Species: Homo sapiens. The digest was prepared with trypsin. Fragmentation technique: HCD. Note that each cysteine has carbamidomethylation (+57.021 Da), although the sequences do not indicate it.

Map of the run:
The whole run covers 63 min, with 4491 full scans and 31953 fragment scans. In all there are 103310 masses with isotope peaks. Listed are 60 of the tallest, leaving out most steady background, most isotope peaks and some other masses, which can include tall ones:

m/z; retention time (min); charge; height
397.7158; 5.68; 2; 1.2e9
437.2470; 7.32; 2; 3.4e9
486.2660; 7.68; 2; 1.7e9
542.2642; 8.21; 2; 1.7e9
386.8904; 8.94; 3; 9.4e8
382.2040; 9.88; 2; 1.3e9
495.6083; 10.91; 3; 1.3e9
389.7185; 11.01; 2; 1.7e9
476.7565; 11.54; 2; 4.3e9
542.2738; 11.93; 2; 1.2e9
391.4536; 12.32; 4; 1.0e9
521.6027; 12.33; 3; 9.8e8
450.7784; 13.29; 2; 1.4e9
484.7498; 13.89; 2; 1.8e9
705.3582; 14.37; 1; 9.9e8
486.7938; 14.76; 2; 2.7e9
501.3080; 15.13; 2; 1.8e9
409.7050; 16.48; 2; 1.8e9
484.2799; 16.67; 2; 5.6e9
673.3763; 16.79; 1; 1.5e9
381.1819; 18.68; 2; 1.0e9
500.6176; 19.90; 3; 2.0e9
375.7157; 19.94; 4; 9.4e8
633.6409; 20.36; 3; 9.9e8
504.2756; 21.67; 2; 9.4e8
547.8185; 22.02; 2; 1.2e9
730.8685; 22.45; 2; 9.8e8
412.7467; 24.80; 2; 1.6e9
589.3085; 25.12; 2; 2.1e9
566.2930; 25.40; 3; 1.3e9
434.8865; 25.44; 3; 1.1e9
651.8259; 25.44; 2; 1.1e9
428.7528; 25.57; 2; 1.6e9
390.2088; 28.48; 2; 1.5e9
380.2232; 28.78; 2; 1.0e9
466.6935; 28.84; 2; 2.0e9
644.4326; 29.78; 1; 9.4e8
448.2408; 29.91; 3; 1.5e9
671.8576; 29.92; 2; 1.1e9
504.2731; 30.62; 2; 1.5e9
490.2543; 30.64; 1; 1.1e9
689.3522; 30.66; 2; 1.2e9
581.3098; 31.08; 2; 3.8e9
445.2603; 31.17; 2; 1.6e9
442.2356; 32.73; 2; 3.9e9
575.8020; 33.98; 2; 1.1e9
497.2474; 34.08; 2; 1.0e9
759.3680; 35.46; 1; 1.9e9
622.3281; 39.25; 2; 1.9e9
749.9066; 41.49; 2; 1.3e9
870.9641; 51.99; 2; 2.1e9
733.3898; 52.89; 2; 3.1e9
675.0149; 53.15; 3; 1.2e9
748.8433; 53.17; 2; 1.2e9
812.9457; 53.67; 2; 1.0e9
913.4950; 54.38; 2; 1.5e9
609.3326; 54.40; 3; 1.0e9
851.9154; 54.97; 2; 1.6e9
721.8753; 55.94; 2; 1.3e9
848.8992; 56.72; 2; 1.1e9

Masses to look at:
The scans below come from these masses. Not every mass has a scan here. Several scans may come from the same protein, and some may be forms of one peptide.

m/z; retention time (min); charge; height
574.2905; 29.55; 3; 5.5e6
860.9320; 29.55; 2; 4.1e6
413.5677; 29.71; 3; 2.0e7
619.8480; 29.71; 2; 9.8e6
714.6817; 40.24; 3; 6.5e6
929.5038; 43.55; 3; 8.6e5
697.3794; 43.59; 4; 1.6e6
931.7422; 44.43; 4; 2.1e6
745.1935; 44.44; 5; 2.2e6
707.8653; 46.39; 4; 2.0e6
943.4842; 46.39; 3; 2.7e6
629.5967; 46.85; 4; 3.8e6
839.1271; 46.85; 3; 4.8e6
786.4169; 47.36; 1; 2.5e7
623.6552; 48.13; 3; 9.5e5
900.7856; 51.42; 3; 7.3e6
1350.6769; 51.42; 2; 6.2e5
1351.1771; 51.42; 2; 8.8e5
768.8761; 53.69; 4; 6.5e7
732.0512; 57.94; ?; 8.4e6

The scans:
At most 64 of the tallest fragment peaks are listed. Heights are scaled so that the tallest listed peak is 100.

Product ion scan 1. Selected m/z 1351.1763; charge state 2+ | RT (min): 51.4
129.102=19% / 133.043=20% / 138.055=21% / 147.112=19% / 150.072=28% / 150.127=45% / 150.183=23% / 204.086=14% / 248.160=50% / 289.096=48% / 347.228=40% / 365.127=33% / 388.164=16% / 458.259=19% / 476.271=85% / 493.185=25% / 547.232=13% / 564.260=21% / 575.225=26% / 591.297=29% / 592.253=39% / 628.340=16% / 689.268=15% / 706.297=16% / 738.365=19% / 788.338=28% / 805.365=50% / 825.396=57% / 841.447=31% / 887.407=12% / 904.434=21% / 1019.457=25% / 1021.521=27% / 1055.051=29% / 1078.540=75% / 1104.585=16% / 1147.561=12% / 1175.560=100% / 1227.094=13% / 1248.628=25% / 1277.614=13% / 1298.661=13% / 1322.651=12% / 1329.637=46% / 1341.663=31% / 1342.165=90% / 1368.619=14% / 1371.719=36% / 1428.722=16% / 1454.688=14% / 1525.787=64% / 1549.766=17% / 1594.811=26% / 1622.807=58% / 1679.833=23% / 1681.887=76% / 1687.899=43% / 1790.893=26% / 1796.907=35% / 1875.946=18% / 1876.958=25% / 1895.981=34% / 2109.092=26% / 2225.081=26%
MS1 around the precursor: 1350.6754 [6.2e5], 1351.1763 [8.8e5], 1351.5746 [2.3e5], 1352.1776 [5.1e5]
Explained peaks:
y1-H2O 129.102
immonium C(cam) 133.043
y1 147.112
y2 248.160
int CQ 289.096
y3 347.228
b3 365.127
int CQV 388.164
y4-H2O 458.259
y4 476.271
b4 493.185
a5 564.260
b5-NH3 575.225
y5 591.297
b5 592.253
b6-NH3 689.268
b6 706.297
y6 738.365
b7-NH3 788.338
b7 805.365
y7 825.396
y16 2+ 841.447
b8-NH3 887.407
b8 904.434
b9 1019.457
y9 1021.521
y20 2+ 1055.051
y10 1078.540
y21 2+ 1104.585
a10 1147.561
b10 1175.560
b23 2+ 1227.094
y23 2+ 1248.628
b24 2+ 1277.614
b12 1329.637
p-H2O 2+ 1341.663
p-NH3 2+ 1342.165
y13 1371.719
y14 1428.722
y15 1525.787
a15 1594.811
b15 1622.807
b16 1679.833
y16 1681.887
y17 1796.907
b18 1875.946
b18 isotope 1876.958
y18 1895.981
y20 2109.092
b21 2225.081
Putative peptide: GFCQVNVVDRPGPPVGPVSFDEVTK selected as M+1 0.99

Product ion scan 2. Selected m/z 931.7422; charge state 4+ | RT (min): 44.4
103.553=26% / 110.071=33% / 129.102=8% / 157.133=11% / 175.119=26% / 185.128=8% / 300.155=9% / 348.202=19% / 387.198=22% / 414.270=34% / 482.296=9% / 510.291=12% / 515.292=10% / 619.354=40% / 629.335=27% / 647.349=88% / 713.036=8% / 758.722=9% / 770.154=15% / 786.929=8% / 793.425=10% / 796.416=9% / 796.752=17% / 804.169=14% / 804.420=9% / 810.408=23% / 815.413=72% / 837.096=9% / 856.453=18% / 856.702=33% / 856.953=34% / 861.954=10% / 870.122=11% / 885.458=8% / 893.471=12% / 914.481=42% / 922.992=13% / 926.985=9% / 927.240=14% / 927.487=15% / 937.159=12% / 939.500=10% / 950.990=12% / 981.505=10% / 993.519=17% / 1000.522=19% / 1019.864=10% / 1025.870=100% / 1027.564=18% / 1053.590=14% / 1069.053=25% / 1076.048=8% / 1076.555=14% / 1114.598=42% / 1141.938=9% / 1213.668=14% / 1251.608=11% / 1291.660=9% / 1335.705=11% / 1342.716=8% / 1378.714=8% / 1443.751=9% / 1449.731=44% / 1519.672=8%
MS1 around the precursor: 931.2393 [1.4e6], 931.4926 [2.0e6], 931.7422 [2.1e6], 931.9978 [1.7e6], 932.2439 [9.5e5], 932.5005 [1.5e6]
Explained peaks:
immonium H 110.071
a2 157.133
y1 175.119
b2 185.128
b3 300.155
int PLH 348.202
y3 387.198
a5 482.296
b5 510.291
y4 515.292
a6 619.354
y5 629.335
b6 647.349
y18 3+ 713.036
y19 3+ 758.722
b15 2+ 793.425
y20 3+ 796.416
y20 3+ isotope 796.752
y6 815.413
b23 3+ 837.096
y30 4+ 856.453
y30 4+ isotope 856.702
y30 4+ 2nd isotope 856.953
b16 2+ 861.954
b24 3+ 870.122
y15 2+ 893.471
y7 914.481
p-NH3 4+ 926.985
p-NH3 4+ isotope 927.240
p-NH3 4+ 2nd isotope 927.487
y16 2+ 950.990
y26 3+ 993.519
y17 2+ 1000.522
y27 3+ 1025.870
y8 1027.564
y18 2+ 1069.053
b20 2+ 1076.048
b20 2+ isotope 1076.555
y9 1114.598
y10 1213.668
b13 1335.705
y11 1342.716
y12 1443.751
Putative peptide: ALDPLHPPGPPKDLHHVDVDKTEVSLVWNKPDR selected as M+2 0.99

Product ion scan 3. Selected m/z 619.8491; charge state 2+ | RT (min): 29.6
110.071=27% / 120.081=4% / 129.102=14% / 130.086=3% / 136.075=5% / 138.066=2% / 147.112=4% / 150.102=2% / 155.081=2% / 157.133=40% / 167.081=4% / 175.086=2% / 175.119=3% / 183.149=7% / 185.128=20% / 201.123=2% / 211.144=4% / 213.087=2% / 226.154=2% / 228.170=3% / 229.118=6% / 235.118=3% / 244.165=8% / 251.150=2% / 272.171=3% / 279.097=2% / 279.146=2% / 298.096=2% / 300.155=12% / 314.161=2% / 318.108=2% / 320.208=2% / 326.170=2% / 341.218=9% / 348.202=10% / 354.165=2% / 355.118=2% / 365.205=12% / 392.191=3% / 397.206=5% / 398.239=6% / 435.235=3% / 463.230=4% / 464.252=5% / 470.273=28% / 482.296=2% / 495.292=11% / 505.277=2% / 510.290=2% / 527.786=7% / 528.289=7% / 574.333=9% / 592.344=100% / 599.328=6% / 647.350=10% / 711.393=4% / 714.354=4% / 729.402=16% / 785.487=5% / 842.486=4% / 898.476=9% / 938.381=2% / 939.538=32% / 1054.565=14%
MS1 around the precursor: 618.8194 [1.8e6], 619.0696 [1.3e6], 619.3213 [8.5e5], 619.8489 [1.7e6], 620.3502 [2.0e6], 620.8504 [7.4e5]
Explained peaks:
immonium H 110.071
y1-H2O 129.102
y1-NH3 130.086
y1 147.112
int PG 155.081
a2 157.133
int PL-CO 183.149
b2 185.128
int LD-CO 201.123
int PL 211.144
int DP 213.087
y2-H2O 226.154
int LD 229.118
int HP 235.118
y2 244.165
int LH 251.150
b3 300.155
int LDP 326.170
y3 341.218
int PLH 348.202
y7 2+ 365.205
b4 397.206
y4 398.239
int DPLH 463.230
y9 2+ 470.273
a5 482.296
y5 495.292
b5 510.290
y10 2+ 527.786
y10 2+ isotope 528.289
y6 592.344
int PLHPPG 599.328
b6 647.350
y7 729.402
y8 842.486
b9 898.476
y9 939.538
y10 1054.565
Putative peptide: ALDPLHPPGPPK 0.99

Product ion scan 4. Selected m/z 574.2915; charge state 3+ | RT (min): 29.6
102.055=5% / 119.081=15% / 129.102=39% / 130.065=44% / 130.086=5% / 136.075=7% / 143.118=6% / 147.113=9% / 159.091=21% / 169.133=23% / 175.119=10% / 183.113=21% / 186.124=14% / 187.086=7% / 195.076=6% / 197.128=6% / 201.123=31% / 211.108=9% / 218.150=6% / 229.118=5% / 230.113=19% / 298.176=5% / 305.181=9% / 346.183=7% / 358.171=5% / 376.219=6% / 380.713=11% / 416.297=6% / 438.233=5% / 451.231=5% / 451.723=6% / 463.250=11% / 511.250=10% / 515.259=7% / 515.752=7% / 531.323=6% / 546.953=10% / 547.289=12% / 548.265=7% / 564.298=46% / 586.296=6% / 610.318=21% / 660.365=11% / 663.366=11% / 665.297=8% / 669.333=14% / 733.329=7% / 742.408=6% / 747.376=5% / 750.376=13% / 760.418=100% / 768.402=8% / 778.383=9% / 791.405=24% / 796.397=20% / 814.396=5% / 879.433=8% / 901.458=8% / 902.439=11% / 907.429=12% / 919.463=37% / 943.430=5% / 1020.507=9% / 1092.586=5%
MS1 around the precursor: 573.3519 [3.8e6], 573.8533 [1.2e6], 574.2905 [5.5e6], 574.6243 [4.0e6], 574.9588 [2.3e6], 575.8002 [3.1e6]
Explained peaks:
a1 102.055
y1-H2O 129.102
y1-NH3 130.086
y1 147.113
immonium W 159.091
int PV-CO 169.133
int GK 186.124
int PV 197.128
a2 201.123
b2-H2O 211.108
y2 218.150
b2 229.118
int ASA 230.113
int PVT 298.176
y3 305.181
y4 376.219
y8 2+ 380.713
y5 463.250
b5-H2O 511.250
y6 564.298
b6-H2O 610.318
y7 663.366
y8-H2O 742.408
y8 760.418
b8-H2O 943.430
Putative peptide: EVGKDVWM[Oxidation]PVTSASAK 0.99

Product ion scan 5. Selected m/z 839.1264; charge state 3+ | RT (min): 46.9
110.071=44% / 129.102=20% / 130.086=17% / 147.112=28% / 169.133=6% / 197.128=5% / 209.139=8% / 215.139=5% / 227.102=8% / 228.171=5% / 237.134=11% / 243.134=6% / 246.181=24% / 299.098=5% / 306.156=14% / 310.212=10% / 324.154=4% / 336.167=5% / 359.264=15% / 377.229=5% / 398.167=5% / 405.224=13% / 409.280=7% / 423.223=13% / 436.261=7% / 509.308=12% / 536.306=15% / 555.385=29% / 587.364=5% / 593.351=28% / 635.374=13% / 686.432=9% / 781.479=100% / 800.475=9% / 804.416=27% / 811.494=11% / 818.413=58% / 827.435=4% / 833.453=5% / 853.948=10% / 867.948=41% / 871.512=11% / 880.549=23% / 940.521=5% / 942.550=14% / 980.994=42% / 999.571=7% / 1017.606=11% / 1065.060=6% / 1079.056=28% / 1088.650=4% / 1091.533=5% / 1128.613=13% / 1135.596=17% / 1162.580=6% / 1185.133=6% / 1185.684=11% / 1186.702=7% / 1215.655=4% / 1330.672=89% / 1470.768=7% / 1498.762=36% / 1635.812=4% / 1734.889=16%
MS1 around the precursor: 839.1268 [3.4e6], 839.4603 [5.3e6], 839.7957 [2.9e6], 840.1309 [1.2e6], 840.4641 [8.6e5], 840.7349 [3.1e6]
Explained peaks:
immonium H 110.071
y1-H2O 129.102
y1-NH3 130.086
y1 147.112
int VP-CO 169.133
int VP 197.128
int HV-CO 209.139
int PE 227.102
y2-H2O 228.171
int HV 237.134
y2 246.181
int PAH 306.156
int PVL 310.212
int PEP 324.154
y3 359.264
int PAHV 405.224
int PVLV 409.280
int VPEP 423.223
b8 2+ 436.261
y9 2+ 509.308
int PEPVL 536.306
y5 555.385
b5 587.364
y11 2+ 593.351
int PEPVLV 635.374
b6 686.432
y7 781.479
b7 800.475
b16 2+ 818.413
p-NH3 3+ 833.453
b17 2+ 867.948
b8 871.512
y8 880.549
b9 942.550
b19 2+ 980.994
b10 999.571
y9 1017.606
b21 2+ 1079.056
y10 1088.650
b11 1128.613
b22 2+ 1135.596
b23 2+ 1185.133
b12 1215.655
b13 1330.672
a15 1470.768
b15 1498.762
b16 1635.812
b17 1734.889
Putative peptide: FRVLAVNAAGESDPAHVPEPVLVK 0.99

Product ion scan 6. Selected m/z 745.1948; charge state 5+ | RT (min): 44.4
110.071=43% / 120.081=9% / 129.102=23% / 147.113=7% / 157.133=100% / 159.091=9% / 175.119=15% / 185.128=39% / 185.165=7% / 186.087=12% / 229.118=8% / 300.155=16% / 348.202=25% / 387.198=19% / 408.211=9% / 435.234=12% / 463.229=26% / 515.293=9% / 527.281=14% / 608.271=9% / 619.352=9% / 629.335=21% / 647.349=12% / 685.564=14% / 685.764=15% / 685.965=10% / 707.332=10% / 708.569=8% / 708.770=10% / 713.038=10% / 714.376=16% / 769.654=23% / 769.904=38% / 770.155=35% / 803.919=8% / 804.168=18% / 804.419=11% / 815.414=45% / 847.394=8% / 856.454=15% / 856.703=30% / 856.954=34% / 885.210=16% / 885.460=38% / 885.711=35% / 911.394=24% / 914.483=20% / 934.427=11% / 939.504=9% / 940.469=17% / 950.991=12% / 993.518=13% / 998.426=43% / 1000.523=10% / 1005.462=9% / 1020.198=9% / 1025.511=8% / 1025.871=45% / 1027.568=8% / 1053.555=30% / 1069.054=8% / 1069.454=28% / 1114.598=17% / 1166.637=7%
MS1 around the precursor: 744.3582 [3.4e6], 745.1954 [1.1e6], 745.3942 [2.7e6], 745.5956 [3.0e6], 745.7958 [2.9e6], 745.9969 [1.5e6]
Compared with scan 3, the neutral mass is about 2483.25 Da heavier. The peaks in common include that scan's b2, b3 and b6.
Explained peaks:
immonium H 110.071
a2 157.133
immonium W 159.091
y1 175.119
b2 185.128
b3 300.155
int PLH 348.202
y3 387.198
y6 2+ 408.211
int DPLH 463.229
y4 515.293
a6 619.352
y5 629.335
b6 647.349
y18 3+ 713.038
y6 815.414
y7 914.483
y16 2+ 950.991
y26 3+ 993.518
y17 2+ 1000.523
y27 3+ 1025.871
y8 1027.568
y18 2+ 1069.054
y9 1114.598
Putative peptide: ALDPLHPPGPPKDLHHVDVDKTEVSLVWNKPDR 0.90

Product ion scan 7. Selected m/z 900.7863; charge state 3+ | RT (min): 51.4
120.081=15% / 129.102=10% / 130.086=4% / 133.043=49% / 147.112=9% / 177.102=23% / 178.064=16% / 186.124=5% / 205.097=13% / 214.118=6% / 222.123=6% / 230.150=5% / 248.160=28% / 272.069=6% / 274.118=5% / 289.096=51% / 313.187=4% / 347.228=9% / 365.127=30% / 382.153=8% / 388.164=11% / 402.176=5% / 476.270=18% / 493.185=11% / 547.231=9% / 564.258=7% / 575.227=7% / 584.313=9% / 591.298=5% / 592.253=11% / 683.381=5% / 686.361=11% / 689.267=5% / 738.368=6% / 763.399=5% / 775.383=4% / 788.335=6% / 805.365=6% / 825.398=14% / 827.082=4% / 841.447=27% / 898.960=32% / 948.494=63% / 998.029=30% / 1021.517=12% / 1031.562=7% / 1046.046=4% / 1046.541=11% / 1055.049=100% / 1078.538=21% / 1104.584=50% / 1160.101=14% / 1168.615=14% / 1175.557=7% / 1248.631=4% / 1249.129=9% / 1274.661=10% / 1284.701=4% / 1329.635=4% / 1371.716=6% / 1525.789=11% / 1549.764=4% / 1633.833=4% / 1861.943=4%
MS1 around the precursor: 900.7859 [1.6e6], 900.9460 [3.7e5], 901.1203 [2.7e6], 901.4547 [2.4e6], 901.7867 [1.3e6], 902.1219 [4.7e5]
Explained peaks:
immonium F 120.081
y1-H2O 129.102
y1-NH3 130.086
immonium C(cam) 133.043
y1 147.112
a2 177.102
int VN-CO 186.124
b2 205.097
int VN 214.118
y2-H2O 230.150
y2 248.160
int CQ 289.096
int VNV 313.187
y3 347.228
b3 365.127
int CQV 388.164
y4 476.270
b4 493.185
a5 564.258
b5-NH3 575.227
y5 591.298
b5 592.253
y13 2+ 686.361
b6-NH3 689.267
y6 738.368
y15 2+ 763.399
b7-NH3 788.335
b7 805.365
y7 825.398
y16 2+ 841.447
y17 2+ 898.960
y18 2+ 948.494
y19 2+ 998.029
y9 1021.517
y20-H2O 2+ 1046.046
y20 2+ 1055.049
y10 1078.538
y21 2+ 1104.584
y22-NH3 2+ 1160.101
y22 2+ 1168.615
b10 1175.557
y23 2+ 1248.631
y23 2+ isotope 1249.129
y12 1274.661
b12 1329.635
y13 1371.716
y15 1525.789
Putative peptide: GFCQVNVVDRPGPPVGPVSFDEVTK 0.99

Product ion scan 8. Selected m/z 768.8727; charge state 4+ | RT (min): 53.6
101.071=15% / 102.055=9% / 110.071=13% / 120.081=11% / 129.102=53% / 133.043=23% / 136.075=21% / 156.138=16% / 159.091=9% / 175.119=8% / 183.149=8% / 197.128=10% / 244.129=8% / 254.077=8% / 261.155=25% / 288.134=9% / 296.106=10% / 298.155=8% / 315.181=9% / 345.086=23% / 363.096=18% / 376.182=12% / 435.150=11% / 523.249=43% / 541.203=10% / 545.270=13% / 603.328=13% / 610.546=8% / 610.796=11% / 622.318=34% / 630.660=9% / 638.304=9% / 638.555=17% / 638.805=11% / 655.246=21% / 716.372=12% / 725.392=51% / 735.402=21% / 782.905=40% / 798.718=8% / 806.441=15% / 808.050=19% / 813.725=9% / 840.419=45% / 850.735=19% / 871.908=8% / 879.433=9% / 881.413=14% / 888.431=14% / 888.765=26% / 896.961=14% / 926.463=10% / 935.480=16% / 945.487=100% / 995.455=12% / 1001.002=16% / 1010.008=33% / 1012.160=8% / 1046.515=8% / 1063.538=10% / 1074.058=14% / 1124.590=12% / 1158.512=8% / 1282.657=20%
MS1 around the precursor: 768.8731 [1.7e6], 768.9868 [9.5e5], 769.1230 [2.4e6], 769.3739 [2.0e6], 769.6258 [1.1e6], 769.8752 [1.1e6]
Explained peaks:
immonium E 102.055
immonium C(cam) 133.043
immonium Y 136.075
immonium W 159.091
y1 175.119
int GSV 244.129
b3-H2O 345.086
b3 363.096
int TWKE 545.270
y17 3+ 630.660
y19 3+ 716.372
y13 2+ 725.392
y14 2+ 782.905
y15 2+ 840.419
y16 2+ 896.961
y17 2+ 945.487
y18-H2O 2+ 1001.002
y18 2+ 1010.008
y19 2+ 1074.058
Putative peptide: DSCYLTWKEPLDDGGSVITNYVVERR 0.90

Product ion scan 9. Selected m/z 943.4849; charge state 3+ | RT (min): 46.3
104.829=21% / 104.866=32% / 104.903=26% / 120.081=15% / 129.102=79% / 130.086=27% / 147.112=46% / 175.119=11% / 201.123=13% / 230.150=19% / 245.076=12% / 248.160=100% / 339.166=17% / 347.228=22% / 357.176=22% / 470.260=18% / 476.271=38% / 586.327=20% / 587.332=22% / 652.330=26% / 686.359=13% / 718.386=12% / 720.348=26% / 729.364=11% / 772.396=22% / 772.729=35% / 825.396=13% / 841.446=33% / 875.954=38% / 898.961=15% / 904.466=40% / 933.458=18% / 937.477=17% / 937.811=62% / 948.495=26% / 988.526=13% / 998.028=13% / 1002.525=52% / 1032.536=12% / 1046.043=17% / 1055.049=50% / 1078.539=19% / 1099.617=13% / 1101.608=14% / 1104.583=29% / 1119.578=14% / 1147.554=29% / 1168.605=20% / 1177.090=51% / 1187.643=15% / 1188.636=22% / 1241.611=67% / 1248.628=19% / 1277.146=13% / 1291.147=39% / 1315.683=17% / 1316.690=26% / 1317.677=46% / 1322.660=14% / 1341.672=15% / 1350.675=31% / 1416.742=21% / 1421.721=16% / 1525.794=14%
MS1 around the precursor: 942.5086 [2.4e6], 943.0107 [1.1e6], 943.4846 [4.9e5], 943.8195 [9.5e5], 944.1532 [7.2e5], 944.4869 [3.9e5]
Relative to scan 7, this peptide measures about 128.10 Da heavier. The peaks in common include that scan's y16 2+, y17 2+, y18 2+, y19 2+, y20 2+, y21 2+, y22 2+ and y23 2+. Moved by the same mass: that scan's b5 to 720.348 (b6 here), b7 to 933.458 (b8 here).
Explained peaks:
immonium F 120.081
y1-H2O 129.102
y1-NH3 130.086
y1 147.112
int VT 201.123
y2-H2O 230.150
int DE 245.076
y2 248.160
y3 347.228
y4 476.271
b11 2+ 652.330
y13 2+ 686.359
b6 720.348
b13 2+ 729.364
y7 825.396
y16 2+ 841.446
b16 2+ 875.954
y17 2+ 898.961
b17 2+ 904.466
b8 933.458
p-H2O 3+ 937.477
p-NH3 3+ 937.811
y18 2+ 948.495
y19 2+ 998.028
b19 2+ 1002.525
b9 1032.536
b20 2+ 1046.043
y20 2+ 1055.049
y10 1078.539
y21 2+ 1104.583
b21 2+ 1119.578
b10 1147.554
y22 2+ 1168.605
b22 2+ 1177.090
b23 2+ 1241.611
y23 2+ 1248.628
b24 2+ 1291.147
b25 2+ 1341.672
y25 2+ 1350.675
y15 1525.794
Putative peptide: KGFCQVNVVDRPGPPVGPVSFDEVTK 0.99

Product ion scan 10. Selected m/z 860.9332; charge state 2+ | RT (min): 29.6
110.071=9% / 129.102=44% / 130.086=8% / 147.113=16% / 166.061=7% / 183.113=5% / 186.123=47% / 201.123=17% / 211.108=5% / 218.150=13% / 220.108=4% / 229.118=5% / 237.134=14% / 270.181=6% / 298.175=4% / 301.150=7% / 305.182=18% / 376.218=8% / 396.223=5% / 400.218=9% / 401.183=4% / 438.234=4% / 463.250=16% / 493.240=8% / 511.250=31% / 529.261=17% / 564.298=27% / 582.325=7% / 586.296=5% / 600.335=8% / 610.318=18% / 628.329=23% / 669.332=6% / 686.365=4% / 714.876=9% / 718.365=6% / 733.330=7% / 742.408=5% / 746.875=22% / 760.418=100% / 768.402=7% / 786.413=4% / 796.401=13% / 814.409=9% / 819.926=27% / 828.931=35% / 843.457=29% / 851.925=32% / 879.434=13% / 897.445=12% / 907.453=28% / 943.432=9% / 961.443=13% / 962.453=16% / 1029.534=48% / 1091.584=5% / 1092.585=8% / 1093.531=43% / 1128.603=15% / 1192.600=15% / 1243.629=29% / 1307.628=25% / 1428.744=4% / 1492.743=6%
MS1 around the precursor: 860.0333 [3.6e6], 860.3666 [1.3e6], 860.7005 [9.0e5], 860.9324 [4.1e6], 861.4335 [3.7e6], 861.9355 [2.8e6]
The same neutral mass as scan 4, in a different charge state and at about the same time. Recurring here: scan 4's b2, y1, y2, y3, y4, y5, y6 and y8.
Explained peaks:
y1-H2O 129.102
y1-NH3 130.086
y1 147.113
int GK 186.123
a2 201.123
b2-H2O 211.108
y2 218.150
b2 229.118
int PVT 298.175
int GKD 301.150
y3 305.182
y4 376.218
b4-H2O 396.223
int VGKD 400.218
int DVW 401.183
y5 463.250
b5-H2O 511.250
b5 529.261
y6 564.298
a6 600.335
b6-H2O 610.318
b6 628.329
y13-CH4SO 2+ 686.365
y14-CH4SO 2+ 714.876
y13 2+ 718.365
y8-H2O 742.408
y14 2+ 746.875
y8 760.418
a7 786.413
b7 814.409
p-CH4SO 2+ 828.931
y9-CH4SO 843.457
p-H2O 2+ 851.925
b8-CH4SO 897.445
y9 907.453
b8-H2O 943.432
b8 961.443
b8 isotope 962.453
y10-CH4SO 1029.534
y10 1093.531
y11-CH4SO 1128.603
y11 1192.600
y12-CH4SO 1243.629
y12 1307.628
y14-CH4SO 1428.744
y14 1492.743
Putative peptide: EVGKDVWM[Oxidation]PVTSASAK 0.99

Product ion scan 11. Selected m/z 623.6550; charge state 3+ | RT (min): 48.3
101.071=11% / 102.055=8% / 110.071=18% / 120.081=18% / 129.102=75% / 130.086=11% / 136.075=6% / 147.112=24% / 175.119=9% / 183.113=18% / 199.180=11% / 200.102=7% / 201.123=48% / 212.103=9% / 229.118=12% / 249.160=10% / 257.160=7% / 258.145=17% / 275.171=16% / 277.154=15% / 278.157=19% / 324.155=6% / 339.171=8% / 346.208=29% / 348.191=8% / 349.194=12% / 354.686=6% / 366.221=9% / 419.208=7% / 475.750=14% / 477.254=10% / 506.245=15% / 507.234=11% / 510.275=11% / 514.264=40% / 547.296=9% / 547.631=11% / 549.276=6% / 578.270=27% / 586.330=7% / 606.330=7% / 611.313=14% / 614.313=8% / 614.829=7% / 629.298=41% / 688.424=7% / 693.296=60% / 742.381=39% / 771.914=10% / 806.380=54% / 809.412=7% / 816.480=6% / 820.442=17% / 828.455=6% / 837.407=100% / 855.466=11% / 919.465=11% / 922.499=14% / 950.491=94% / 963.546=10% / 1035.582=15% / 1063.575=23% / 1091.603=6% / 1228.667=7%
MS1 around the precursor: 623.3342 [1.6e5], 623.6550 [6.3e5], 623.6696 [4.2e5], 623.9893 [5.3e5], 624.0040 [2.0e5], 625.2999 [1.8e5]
Explained peaks:
immonium E 102.055
y1 175.119
int EPP 324.155
b6 2+ 354.686
b7 2+ 419.208
b8 2+ 475.750
y4 507.234
b4 514.264
y5 578.270
b5 611.313
y6-CH4SO 629.298
y6 693.296
y7-CH4SO 742.381
y7 806.380
a7 809.412
b7 837.407
y8-CH4SO 855.466
y8 919.465
a8 922.499
b8 950.491
a9 1035.582
b9 1063.575
Putative peptide: DRLEPPELILDANM[Oxidation]AR 0.99
Likely also present: EVPNTVHQFQLDITVK (3+, m/z 623.33): y1 147.112, b2 229.118, y6 688.424, y7 816.480, y8 963.546, y9 1091.603, y10 1228.667

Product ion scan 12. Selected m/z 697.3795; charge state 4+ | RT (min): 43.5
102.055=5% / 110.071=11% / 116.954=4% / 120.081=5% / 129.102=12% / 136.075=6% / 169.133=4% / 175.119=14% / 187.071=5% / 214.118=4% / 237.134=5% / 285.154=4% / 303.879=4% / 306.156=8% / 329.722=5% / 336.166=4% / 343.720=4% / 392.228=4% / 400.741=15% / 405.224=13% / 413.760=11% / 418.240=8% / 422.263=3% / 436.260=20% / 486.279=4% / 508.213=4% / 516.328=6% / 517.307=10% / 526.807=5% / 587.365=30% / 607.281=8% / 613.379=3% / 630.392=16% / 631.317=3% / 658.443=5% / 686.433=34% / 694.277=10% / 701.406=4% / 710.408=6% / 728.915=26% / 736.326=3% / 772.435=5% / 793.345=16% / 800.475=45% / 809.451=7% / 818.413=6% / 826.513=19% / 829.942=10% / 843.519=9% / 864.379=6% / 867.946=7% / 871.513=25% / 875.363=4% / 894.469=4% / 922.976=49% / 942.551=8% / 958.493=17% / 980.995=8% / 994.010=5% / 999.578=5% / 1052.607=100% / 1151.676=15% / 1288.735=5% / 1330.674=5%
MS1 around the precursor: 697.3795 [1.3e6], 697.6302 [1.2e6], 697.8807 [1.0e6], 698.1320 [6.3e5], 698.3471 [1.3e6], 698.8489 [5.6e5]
Against scan 5, this peptide measures about 271.13 Da heavier. Recurring here: scan 5's b8, b8 2+, b9, b10, b13, b16 2+, b17 2+ and b19 2+. Moved by the same mass: scan 5's y1 to 418.240 (y3 here), y2 to 517.307 (y4 here), y3 to 630.392 (y5 here), y5 to 826.513 (y7 here), y7 to 1052.607 (y9 here).
Explained peaks:
immonium E 102.055
immonium H 110.071
immonium F 120.081
y1 175.119
int GE 187.071
int VN 214.118
int HV 237.134
int AVN 285.154
int PAH 306.156
b6 2+ 343.720
b7-NH3 2+ 392.228
b7 2+ 400.741
int PAHV 405.224
y7 2+ 413.760
y3 418.240
b8 2+ 436.260
y13 3+ 486.279
b4 516.328
y4 517.307
y9 2+ 526.807
b5 587.365
y5 630.392
int PAHVPE 631.317
a6 658.443
b6 686.433
y13 2+ 728.915
b7 800.475
b16 2+ 818.413
y7 826.513
y15 2+ 829.942
a8 843.519
b17 2+ 867.946
b8 871.513
y16 2+ 894.469
y17 2+ 922.976
b9 942.551
y18 2+ 958.493
b19 2+ 980.995
y19 2+ 994.010
b10 999.578
y9 1052.607
y10 1151.676
y11 1288.735
b13 1330.674
Putative peptide: FRVLAVNAAGESDPAHVPEPVLVKDR 0.99

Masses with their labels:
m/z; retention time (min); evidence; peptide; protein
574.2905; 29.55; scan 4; EVGKDVWM[Oxidation]PVTSASAK; TTN
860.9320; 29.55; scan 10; EVGKDVWM[Oxidation]PVTSASAK; TTN
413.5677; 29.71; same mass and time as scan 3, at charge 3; ALDPLHPPGPPK; TTN
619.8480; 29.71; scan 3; ALDPLHPPGPPK; TTN
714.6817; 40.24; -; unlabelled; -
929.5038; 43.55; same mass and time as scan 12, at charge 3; FRVLAVNAAGESDPAHVPEPVLVKDR; TTN
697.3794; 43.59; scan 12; FRVLAVNAAGESDPAHVPEPVLVKDR; TTN
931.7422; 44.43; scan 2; ALDPLHPPGPPKDLHHVDVDKTEVSLVWNKPDR selected as M+2; TTN
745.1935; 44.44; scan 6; ALDPLHPPGPPKDLHHVDVDKTEVSLVWNKPDR; TTN
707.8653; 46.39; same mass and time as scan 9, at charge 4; KGFCQVNVVDRPGPPVGPVSFDEVTK; TTN
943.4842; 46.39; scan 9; KGFCQVNVVDRPGPPVGPVSFDEVTK; TTN
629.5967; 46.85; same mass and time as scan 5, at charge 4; FRVLAVNAAGESDPAHVPEPVLVK; TTN
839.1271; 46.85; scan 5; FRVLAVNAAGESDPAHVPEPVLVK; TTN
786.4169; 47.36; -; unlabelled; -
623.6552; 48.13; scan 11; DRLEPPELILDANM[Oxidation]AR; TTN
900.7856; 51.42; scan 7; GFCQVNVVDRPGPPVGPVSFDEVTK; TTN
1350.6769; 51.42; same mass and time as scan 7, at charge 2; GFCQVNVVDRPGPPVGPVSFDEVTK; TTN
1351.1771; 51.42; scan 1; GFCQVNVVDRPGPPVGPVSFDEVTK selected as M+1; TTN
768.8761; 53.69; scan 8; DSCYLTWKEPLDDGGSVITNYVVERR; TTN
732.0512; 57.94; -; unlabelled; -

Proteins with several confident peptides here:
- Scans 1, 2, 3, 4, 5, 6, 7, 8, 9, 10, 11 and 12: 9 peptides of Titin (TTN, Q8WZ42). These scans cover residues 17828-17853, 17880-17895, 18114-18153, 18251-18276 and 18330-18362 of its 34350 residues.